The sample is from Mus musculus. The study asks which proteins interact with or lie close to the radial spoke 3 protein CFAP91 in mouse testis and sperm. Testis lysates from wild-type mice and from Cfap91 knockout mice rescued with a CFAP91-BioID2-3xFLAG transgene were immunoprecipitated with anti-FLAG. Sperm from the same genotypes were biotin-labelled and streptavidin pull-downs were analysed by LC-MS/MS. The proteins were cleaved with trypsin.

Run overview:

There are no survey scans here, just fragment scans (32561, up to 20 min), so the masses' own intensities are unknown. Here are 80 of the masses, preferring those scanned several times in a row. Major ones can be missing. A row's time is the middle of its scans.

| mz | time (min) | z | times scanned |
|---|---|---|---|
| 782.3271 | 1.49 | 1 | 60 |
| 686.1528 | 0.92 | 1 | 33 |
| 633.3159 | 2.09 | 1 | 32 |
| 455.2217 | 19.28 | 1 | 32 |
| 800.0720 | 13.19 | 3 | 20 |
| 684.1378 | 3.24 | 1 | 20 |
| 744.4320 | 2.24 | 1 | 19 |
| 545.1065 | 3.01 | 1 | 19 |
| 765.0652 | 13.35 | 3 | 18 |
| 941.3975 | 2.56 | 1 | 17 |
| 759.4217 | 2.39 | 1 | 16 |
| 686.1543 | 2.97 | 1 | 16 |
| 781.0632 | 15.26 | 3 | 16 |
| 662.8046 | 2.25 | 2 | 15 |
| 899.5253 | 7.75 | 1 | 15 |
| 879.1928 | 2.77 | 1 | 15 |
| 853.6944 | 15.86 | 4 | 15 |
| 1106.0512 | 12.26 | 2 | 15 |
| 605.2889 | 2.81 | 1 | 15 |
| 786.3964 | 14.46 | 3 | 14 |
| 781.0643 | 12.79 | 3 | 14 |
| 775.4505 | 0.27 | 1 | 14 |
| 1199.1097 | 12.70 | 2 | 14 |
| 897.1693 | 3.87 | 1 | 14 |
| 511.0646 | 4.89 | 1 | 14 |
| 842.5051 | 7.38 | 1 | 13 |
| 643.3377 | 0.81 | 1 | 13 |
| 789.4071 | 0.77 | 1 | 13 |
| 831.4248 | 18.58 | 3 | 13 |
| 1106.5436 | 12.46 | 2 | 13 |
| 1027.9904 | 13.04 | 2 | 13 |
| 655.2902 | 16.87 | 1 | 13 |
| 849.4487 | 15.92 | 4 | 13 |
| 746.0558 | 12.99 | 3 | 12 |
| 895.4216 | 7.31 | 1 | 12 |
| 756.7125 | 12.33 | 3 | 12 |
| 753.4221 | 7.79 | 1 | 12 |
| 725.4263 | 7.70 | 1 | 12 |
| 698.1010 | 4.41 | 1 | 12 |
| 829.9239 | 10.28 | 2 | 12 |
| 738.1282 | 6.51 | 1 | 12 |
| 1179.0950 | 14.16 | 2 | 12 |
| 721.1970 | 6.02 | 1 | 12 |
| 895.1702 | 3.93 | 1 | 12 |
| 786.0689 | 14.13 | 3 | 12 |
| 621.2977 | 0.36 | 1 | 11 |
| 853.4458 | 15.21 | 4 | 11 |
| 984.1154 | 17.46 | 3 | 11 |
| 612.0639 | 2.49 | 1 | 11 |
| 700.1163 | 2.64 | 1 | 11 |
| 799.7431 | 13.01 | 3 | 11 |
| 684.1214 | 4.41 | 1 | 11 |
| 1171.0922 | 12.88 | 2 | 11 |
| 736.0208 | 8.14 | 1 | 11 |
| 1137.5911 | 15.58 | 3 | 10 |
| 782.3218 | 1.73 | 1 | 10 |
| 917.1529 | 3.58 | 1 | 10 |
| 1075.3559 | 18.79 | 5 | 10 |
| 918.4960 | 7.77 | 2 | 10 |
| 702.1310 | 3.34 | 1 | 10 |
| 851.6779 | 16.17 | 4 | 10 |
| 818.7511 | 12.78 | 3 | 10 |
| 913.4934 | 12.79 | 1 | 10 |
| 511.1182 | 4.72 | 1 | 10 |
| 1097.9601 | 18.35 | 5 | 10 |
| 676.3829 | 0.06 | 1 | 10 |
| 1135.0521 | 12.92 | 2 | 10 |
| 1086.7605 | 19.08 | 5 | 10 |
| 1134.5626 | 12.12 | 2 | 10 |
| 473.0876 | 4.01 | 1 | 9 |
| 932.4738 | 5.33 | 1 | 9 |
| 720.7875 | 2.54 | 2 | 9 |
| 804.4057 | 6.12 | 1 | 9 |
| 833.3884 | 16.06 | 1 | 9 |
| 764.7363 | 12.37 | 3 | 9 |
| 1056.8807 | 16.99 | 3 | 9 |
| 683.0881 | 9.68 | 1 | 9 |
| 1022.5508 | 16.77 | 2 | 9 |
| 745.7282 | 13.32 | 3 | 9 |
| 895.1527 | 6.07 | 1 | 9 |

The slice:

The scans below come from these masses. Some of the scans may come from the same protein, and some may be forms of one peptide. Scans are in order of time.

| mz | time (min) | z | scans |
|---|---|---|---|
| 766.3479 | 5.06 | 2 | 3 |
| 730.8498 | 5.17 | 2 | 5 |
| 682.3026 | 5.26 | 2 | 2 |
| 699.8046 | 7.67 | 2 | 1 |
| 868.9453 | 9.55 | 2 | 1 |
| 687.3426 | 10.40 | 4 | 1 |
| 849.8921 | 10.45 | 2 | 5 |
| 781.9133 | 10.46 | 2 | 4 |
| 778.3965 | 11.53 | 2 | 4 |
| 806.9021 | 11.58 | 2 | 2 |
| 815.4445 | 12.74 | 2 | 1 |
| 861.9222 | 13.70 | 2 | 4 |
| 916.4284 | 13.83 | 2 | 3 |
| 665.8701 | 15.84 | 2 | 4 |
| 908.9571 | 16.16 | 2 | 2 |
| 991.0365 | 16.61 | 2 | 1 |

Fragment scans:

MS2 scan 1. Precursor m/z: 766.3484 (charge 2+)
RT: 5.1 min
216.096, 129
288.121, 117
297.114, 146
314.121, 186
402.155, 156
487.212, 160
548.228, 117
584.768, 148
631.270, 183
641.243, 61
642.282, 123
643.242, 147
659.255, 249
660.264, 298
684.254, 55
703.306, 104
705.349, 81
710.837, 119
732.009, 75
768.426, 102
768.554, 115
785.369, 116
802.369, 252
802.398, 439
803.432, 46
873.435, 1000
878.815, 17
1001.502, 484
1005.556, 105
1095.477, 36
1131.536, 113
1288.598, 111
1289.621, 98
Rank 1: DQSAEQAPSDLSQR, 90%
Protein: Deubiquitinating protein VCPIP1 (Vcpip1, Q8CDG3)
Annotated peaks:
216.096	a2
402.155	b4
641.243	b6-H2O
659.255	b6
705.349	y6
785.369	y7-NH3
802.398	y7
873.435	y8
1001.502	y9
1288.598	y12

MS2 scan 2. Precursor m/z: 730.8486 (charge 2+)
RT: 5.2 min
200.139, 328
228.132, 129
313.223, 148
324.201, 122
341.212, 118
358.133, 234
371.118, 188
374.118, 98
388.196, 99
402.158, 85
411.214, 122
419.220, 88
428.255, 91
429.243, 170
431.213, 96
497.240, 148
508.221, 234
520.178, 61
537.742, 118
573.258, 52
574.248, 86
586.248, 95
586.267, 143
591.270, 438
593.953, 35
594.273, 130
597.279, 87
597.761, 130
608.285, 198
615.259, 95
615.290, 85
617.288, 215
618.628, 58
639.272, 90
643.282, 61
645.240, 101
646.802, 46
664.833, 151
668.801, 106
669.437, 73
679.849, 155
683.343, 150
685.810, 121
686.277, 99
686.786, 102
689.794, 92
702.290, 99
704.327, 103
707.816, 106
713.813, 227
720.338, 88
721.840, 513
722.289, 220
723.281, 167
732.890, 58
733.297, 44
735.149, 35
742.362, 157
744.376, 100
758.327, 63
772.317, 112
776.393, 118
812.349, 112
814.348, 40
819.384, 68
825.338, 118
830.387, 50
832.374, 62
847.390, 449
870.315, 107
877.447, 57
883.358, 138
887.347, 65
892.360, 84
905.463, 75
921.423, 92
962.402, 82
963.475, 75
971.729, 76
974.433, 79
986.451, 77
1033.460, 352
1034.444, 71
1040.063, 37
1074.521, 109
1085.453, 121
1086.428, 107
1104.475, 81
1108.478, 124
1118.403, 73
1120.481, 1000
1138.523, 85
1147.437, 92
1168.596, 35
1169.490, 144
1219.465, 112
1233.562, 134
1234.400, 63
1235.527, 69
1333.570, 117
Rank 1: NLLSGEQQDGNASK, 99%
Protein: Slx-like 1 (Slxl1, Q9D515)
Annotated peaks:
200.139	a2
228.132	b2
313.223	a3
341.212	b3
358.133	int. DGNA
402.158	int. SGEQ
411.214	b4-NH3
419.220	y4
428.255	b4
508.221	y10-H2O^2
573.258	y6-H2O
574.248	y6-NH3
591.270	y6
597.279	b6-NH3
608.285	y12-H2O^2
617.288	y12^2
664.833	y13-H2O^2
702.290	y7-NH3
721.840	precursor-H2O^2
742.362	b7
847.390	y8
1033.460	y10
1120.481	y11
1138.523	b11-H2O
1233.562	y12

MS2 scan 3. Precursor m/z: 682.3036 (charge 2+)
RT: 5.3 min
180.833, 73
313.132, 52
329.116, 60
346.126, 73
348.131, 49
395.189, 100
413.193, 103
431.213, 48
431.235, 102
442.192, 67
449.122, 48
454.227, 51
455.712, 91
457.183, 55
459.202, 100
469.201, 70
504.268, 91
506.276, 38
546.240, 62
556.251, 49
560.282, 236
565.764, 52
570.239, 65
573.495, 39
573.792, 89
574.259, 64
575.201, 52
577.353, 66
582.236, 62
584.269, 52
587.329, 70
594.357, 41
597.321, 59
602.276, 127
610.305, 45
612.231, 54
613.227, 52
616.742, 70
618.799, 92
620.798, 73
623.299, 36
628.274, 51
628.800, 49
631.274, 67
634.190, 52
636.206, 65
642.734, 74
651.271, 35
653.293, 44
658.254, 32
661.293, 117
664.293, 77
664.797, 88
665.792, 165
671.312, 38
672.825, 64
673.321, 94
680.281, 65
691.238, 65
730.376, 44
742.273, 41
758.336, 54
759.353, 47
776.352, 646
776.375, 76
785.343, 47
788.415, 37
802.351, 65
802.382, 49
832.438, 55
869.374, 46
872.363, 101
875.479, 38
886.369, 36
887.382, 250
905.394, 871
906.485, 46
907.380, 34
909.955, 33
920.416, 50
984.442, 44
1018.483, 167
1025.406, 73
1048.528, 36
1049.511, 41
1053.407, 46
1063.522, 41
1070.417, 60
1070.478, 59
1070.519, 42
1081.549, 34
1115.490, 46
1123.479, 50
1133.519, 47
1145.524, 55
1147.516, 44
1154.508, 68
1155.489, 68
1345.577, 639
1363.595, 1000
Rank 1: ESEIESEEHFK, 99%
Protein: Coiled-coil domain-containing protein 39 (Ccdc39, Q9D5Y1)
Annotated peaks:
346.126	b3
431.213	a4
431.235	y3
459.202	b4
560.282	y4
565.764	y9-NH3^2
570.239	b5-H2O
574.259	y9^2
671.312	y5-H2O
758.336	y6-H2O
776.352	y6
887.382	y7-H2O
905.394	y7
1018.483	y8
1070.417	b9
1147.516	y9
1363.595	precursor

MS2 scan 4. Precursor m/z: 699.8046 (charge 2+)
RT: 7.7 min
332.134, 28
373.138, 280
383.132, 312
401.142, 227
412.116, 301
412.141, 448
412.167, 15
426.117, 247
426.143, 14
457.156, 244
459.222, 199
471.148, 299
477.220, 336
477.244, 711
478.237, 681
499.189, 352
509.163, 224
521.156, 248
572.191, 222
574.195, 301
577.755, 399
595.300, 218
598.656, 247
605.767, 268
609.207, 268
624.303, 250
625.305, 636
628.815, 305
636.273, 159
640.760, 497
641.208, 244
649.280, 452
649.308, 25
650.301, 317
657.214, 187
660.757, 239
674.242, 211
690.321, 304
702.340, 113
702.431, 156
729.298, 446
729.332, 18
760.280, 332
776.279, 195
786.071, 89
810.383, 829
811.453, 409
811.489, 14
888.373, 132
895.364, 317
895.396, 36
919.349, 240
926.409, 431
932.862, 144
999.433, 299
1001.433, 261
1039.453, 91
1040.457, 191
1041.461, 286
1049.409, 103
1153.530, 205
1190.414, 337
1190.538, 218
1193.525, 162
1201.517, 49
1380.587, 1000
Rank 1: TSGNNDWFQSSR, 99%
Protein: Adenosine deaminase domain-containing protein 1 (Adad1, Q5SUE7)
Annotated peaks:
459.222	y4-H2O
477.244	y4
572.191	b6-NH3
605.767	y10^2
624.303	y5
640.760	y11-NH3^2
649.280	y11^2
810.383	y6
1039.453	y8

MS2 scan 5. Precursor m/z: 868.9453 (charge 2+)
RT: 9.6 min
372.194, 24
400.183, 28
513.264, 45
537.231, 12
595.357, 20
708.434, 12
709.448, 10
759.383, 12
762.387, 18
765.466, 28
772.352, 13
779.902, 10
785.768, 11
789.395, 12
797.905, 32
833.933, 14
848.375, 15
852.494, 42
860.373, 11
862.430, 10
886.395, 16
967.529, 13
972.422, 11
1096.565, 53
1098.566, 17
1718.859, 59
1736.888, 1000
Rank 1: AAAGELQEDSGLHVLAR, 99%
Protein: a variant or close relative of EF-hand domain-containing protein D2 (Efhd2, Q9D8Y0)
Annotated peaks:
400.183	b5
513.264	b6
595.357	y5
708.434	y6
762.387	y14^2
765.466	y7
789.395	y15-NH3^2
797.905	y15^2
852.494	y8
967.529	y9
972.422	b10
1096.565	y10
1736.888	precursor

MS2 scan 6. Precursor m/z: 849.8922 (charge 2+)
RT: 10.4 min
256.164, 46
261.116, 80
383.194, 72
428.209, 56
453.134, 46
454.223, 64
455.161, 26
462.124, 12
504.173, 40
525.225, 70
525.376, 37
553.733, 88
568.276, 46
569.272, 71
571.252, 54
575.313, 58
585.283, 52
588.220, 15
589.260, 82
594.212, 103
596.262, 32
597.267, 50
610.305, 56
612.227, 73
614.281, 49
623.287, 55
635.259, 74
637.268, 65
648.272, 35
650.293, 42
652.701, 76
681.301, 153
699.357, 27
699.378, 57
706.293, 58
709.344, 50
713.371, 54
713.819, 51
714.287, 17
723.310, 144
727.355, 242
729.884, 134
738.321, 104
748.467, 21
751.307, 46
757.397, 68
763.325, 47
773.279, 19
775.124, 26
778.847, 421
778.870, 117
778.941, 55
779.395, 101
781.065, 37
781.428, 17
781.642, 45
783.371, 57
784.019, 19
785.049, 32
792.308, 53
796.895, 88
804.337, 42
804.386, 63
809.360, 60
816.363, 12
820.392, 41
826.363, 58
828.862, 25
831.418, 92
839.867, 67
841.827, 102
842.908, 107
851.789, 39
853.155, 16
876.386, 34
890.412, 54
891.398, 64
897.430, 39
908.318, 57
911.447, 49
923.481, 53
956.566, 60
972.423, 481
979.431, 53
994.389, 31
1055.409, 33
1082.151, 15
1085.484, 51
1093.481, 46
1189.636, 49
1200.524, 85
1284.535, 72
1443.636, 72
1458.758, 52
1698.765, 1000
Rank 1: AALN(deam)GADIYAGC(cam)C(cam)TLK, 98%
Protein: Heterogeneous nuclear ribonucleoprotein L-like (Hnrnpll, Q921F4)
Annotated peaks:
256.164	b3
428.209	b5
596.262	b7-H2O
614.281	b7
681.301	y5
699.357	a8
709.344	b8-H2O
727.355	b8
738.321	y6
778.847	y14^2
809.360	y7
890.412	b9
972.423	y8
1085.484	y9
1200.524	y10
1443.636	y13
1698.765	precursor

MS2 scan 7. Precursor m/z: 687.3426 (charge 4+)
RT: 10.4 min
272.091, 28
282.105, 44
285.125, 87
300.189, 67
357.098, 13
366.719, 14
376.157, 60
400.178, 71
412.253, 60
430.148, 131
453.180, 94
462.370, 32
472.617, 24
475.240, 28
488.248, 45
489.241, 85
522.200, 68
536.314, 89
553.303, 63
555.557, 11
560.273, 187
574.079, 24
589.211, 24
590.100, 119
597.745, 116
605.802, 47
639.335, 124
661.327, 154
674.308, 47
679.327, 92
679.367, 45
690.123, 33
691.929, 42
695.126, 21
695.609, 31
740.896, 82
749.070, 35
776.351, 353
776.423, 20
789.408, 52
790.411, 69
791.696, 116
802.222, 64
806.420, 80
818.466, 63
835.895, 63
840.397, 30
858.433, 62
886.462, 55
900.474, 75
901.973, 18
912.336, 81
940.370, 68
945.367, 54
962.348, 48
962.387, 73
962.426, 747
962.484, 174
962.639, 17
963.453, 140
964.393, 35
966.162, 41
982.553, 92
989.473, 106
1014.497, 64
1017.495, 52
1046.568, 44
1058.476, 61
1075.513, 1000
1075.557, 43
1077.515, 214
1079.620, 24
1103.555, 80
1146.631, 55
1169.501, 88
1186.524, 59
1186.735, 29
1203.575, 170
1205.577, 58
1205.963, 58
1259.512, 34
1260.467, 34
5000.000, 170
Rank 1: M(ox)VC(cam)STGWRPLLLLQIWDTAGQER, 90%
Protein: RAB43, member RAS oncogene family (Rab43, Q91Z34)
Annotated peaks:
489.241	y4
560.273	y5
661.327	y6
776.351	y7
962.426	y8
1058.476	y9-NH3
1075.513	y9
1203.575	y10

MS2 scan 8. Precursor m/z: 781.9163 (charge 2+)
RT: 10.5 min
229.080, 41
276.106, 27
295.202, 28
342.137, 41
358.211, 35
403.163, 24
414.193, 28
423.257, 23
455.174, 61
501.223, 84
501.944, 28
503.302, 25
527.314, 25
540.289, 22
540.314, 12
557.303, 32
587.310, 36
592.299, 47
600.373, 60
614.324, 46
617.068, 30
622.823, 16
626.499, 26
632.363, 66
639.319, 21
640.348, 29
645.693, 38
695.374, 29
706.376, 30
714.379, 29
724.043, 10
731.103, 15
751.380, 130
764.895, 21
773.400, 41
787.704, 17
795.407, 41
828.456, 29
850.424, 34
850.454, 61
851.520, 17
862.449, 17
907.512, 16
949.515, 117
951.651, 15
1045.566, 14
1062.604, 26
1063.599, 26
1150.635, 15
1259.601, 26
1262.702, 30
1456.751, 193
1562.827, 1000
Rank 1: GENLSLVVHGPGDIR, 99%
Protein: Sorbitol dehydrogenase (Sord, Q64442)
Annotated peaks:
414.193	b4
501.223	b5
557.303	y5
614.324	b6
695.374	b7-H2O
751.380	y7
773.400	precursor-NH3^2
850.454	y8
949.515	b9
1045.566	y10-NH3
1062.604	y10
1063.599	y10 13C
1262.702	y12
1562.827	precursor

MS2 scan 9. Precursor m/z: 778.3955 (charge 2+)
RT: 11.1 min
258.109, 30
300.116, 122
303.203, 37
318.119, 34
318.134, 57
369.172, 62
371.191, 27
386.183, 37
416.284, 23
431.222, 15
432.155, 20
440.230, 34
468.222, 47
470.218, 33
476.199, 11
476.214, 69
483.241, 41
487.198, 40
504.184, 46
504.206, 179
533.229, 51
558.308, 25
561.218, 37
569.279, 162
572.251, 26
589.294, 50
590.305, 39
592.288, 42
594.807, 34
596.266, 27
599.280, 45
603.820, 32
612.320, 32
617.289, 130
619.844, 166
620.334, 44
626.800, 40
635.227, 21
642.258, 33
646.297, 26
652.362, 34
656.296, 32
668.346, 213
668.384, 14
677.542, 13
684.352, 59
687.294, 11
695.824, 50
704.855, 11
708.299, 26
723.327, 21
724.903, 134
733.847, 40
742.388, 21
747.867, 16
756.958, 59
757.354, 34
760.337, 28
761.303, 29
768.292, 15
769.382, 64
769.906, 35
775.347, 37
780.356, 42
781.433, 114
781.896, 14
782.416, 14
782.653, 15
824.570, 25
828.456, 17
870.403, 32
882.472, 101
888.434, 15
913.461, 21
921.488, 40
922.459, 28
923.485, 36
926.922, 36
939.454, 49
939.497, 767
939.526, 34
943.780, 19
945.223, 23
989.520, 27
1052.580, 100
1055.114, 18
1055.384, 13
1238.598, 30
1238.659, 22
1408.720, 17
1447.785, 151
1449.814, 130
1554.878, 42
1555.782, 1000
Rank 1: TSEWIGTIVEQHR, 50% / TSEWIGTLVEQHR, 50%
Leucine and isoleucine cannot be told apart here.
Protein: 3 beta-hydroxysteroid dehydrogenase/Delta 5-->4-isomerase type 1 (Hsd3b1, P24815) (or a close relative)
Annotated peaks (best match):
258.109	int. EQ
300.116	b3-H2O
318.134	b3
440.230	y3
476.214	a4
504.206	b4
569.279	y4
589.294	a5
599.280	b5-H2O
617.289	b5
619.844	y10^2
656.296	b6-H2O
668.346	y5
684.352	y11^2
757.354	b7-H2O
769.382	precursor-H2O^2
775.347	b7
781.433	y6
882.472	y7
888.434	b8
921.488	y8-H2O
922.459	y8-NH3
939.497	y8
1052.580	y9
1238.659	y10
1555.782	precursor

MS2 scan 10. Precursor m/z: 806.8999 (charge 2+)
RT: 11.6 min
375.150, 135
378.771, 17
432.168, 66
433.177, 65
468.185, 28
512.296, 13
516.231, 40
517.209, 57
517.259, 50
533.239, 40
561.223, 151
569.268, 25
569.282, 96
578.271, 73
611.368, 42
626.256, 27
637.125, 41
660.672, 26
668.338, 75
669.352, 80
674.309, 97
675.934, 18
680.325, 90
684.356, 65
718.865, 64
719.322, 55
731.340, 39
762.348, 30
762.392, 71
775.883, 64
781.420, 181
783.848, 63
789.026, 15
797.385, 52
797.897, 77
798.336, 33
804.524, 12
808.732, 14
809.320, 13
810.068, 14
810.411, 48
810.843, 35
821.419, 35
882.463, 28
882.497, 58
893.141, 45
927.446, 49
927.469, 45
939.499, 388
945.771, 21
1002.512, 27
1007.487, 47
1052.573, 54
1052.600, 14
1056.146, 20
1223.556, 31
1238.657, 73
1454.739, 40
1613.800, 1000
Rank 1: (cam)-TSEWIGTIVEQHR, 85% / something else, 15%
Protein: 3 beta-hydroxysteroid dehydrogenase/Delta 5-->4-isomerase type 1 (Hsd3b1, P24815) (or a close relative)
Annotated peaks:
375.150	b3
561.223	b4
569.282	y4
668.338	y5
674.309	b5
684.356	y11^2
718.865	y12-H2O^2
731.340	b6
781.420	y6
797.897	precursor-H2O^2
882.463	y7
927.446	b8-H2O
939.499	y8
1052.573	y9
1238.657	y10
1454.739	y12

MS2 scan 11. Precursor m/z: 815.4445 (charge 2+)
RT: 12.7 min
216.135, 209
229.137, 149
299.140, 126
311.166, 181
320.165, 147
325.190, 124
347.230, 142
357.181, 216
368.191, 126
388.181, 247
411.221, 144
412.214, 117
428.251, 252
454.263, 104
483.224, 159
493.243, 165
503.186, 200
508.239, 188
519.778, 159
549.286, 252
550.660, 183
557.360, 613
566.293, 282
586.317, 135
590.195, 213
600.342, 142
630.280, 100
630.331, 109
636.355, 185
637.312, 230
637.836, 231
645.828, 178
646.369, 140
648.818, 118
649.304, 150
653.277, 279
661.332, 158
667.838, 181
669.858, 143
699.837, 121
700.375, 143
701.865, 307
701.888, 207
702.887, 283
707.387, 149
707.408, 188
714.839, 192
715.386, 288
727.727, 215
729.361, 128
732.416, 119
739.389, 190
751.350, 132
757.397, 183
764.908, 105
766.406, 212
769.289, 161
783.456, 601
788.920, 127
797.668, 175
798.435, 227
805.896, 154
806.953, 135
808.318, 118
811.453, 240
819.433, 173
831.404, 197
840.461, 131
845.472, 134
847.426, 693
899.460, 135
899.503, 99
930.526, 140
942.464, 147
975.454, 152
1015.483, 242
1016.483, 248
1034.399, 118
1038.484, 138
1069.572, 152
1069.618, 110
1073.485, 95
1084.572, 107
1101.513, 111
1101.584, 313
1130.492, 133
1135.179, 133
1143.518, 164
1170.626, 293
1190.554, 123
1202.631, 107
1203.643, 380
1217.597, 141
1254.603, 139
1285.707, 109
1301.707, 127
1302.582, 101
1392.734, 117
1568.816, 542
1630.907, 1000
Rank 1: VTQVTGNFPEPLLSK, 99%
Protein: Adenosine deaminase domain-containing protein 1 (Adad1, Q5SUE7)
Annotated peaks:
216.135	y2-H2O
311.166	b3-H2O
347.230	y3
411.221	b4-NH3
428.251	b4
557.360	y5
586.317	b6
700.375	b7
715.386	y13^2
757.397	y14-NH3^2
783.456	y7
819.433	a8
847.426	b8
930.526	y8
1084.572	y10-NH3
1101.584	y10
1202.631	y11
1301.707	y12

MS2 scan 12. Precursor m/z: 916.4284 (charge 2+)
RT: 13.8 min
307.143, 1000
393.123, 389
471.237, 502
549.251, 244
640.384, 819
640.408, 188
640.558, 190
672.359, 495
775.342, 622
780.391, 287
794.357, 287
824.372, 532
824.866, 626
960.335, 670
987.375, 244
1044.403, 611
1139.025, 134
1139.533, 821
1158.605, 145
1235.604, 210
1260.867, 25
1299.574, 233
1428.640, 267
Rank 1: no confident match

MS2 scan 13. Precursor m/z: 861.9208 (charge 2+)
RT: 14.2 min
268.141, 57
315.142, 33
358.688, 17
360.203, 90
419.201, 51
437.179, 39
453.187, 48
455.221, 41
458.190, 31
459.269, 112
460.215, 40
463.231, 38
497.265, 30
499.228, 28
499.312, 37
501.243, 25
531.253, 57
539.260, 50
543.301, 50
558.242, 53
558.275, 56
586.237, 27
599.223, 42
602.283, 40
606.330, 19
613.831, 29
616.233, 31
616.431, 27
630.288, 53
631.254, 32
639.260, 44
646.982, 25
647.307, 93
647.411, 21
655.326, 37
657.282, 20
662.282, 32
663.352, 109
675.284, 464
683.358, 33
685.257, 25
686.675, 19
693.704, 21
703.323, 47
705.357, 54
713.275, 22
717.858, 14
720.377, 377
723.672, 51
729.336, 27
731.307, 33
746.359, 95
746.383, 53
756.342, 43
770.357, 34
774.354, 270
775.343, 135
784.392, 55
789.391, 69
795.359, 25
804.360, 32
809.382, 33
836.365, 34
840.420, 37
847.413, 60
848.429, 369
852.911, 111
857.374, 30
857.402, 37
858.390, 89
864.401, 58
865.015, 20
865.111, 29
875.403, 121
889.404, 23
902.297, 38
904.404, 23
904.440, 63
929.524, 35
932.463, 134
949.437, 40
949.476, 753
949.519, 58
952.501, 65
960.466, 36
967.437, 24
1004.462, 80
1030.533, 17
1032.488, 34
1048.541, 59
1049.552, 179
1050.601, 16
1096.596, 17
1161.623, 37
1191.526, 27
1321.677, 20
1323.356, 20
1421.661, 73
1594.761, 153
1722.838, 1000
Rank 1: AGWSC(cam)LVTGAGGFVGQR, 99%
Protein: 3 beta-hydroxysteroid dehydrogenase/Delta 5-->4-isomerase type 1 (Hsd3b1, P24815)
Annotated peaks:
315.142	b3
360.203	y3
459.269	y4
460.215	int. SC(cam)LV
606.330	y5
657.282	b6-H2O
663.352	y6
675.284	b6
720.377	y7
746.359	a7
756.342	b7-H2O
774.354	b7
848.429	y9
852.911	precursor-H2O^2
857.402	b8-H2O
875.403	b8
932.463	y10-NH3
949.476	y10
1030.533	y11-H2O
1048.541	y11
1161.623	y12
1321.677	y13
1594.761	y15

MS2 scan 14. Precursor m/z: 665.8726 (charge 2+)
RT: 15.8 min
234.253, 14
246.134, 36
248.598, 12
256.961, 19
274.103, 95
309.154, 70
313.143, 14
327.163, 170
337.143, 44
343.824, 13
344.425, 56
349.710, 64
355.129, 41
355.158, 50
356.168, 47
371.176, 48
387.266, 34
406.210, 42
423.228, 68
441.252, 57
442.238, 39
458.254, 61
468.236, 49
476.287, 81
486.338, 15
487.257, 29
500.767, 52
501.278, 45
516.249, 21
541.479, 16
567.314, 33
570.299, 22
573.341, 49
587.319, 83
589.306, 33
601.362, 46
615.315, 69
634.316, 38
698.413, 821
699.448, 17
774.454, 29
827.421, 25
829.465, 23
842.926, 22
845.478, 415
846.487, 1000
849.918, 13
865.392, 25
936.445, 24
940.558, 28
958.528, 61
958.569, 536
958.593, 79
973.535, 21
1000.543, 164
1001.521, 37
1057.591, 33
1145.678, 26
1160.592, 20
Rank 1: EGSVLFPDVLVR, 99%
Protein: Dynein axonemal assembly factor 5 (Dnaaf5, B9EJR8)
Annotated peaks:
274.103	b3
349.710	y6^2
355.158	b4-H2O
387.266	y3
468.236	b5-H2O
486.338	y4
601.362	y5
615.315	b6-H2O
698.413	y6
845.478	y7
940.558	y8-H2O
958.569	y8

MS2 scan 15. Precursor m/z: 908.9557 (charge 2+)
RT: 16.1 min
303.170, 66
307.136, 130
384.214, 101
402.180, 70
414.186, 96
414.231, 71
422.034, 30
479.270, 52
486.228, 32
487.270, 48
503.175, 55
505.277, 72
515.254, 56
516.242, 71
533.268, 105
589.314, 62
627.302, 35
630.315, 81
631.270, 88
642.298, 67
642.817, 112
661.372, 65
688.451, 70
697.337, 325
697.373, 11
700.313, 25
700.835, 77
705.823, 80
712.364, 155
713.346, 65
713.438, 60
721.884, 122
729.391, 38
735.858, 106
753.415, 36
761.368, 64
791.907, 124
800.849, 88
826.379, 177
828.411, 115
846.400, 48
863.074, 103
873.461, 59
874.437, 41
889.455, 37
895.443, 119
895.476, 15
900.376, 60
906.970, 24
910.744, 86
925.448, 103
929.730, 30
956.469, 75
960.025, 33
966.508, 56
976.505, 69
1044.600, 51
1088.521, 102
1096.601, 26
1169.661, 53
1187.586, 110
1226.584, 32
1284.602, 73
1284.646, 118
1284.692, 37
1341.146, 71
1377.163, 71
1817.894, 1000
Rank 1: FSIANPVYVENVAWAH, 90%
Protein: 3 beta-hydroxysteroid dehydrogenase/Delta 5-->4-isomerase type 1 (Hsd3b1, P24815)
Annotated peaks:
505.277	a5
515.254	b5-H2O
516.242	b5-NH3
533.268	b5
630.315	b6
642.817	y11^2
697.337	y6
712.364	b7-NH3
729.391	b7
791.907	y14^2
826.379	y7
874.437	b8-H2O
925.448	y8
1088.521	y9
1187.586	y10
1284.646	y11

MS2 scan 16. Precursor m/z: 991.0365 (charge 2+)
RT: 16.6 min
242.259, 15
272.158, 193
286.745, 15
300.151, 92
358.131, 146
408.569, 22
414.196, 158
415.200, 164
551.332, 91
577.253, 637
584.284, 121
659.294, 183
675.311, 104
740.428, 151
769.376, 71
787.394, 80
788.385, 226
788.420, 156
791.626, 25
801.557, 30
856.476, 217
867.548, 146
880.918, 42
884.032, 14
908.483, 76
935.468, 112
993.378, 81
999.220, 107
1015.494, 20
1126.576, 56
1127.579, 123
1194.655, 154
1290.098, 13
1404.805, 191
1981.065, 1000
Rank 1: (cam)-LENYPIPELGPNDVLLK, 40% / something else, 60%
Protein: Sorbitol dehydrogenase (Sord, Q64442), if the peptide is right
Annotated peaks:
272.158	a2
300.151	b2
414.196	b3
577.253	b4
769.376	b6-H2O
787.394	b6
1126.576	b9
1194.655	y11
1404.805	y13

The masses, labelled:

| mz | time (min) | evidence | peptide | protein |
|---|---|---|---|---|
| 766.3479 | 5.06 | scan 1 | DQSAEQAPSDLSQR | Vcpip1 |
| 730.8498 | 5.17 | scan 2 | NLLSGEQQDGNASK | Slxl1 |
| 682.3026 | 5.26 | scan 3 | ESEIESEEHFK | Ccdc39 |
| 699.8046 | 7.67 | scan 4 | TSGNNDWFQSSR | Adad1 |
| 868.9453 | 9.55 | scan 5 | AAAGELQEDSGLHVLAR | a variant or close relative of Efhd2 |
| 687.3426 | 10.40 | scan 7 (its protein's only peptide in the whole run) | M(ox)VC(cam)STGWRPLLLLQIWDTAGQER | Rab43 (rests on one peptide) |
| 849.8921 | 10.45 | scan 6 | AALN(deam)GADIYAGC(cam)C(cam)TLK | Hnrnpll |
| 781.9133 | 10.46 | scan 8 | GENLSLVVHGPGDIR | Sord |
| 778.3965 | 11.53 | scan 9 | TSEWIGTIVEQHR (I or L uncertain) | Hsd3b1 (or a close relative) |
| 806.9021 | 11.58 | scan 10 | (cam)-TSEWIGTIVEQHR | Hsd3b1 (or a close relative) |
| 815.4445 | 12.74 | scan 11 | VTQVTGNFPEPLLSK | Adad1 |
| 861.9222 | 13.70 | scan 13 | AGWSC(cam)LVTGAGGFVGQR | Hsd3b1 |
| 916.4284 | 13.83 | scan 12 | unlabelled | - |
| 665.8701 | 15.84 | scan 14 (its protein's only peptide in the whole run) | EGSVLFPDVLVR | Dnaaf5 (rests on one peptide) |
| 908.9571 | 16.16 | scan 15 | FSIANPVYVENVAWAH | Hsd3b1 |
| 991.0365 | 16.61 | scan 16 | (cam)-LENYPIPELGPNDVLLK (only a guess) | Sord, if the peptide is right |

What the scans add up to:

- Scans 4 and 11: 2 peptides of Adenosine deaminase domain-containing protein 1 (Adad1, Q5SUE7). These scans cover residues 43-54 and 95-109 of its 619 residues.
- Scans 9, 10, 13 and 15: 3 peptides of 3 beta-hydroxysteroid dehydrogenase/Delta 5-->4-isomerase type 1 (Hsd3b1, P24815). These scans cover residues 2-18, 218-233 and 353-365 of its 373 residues. 1 of the peptides could also come from a close relative.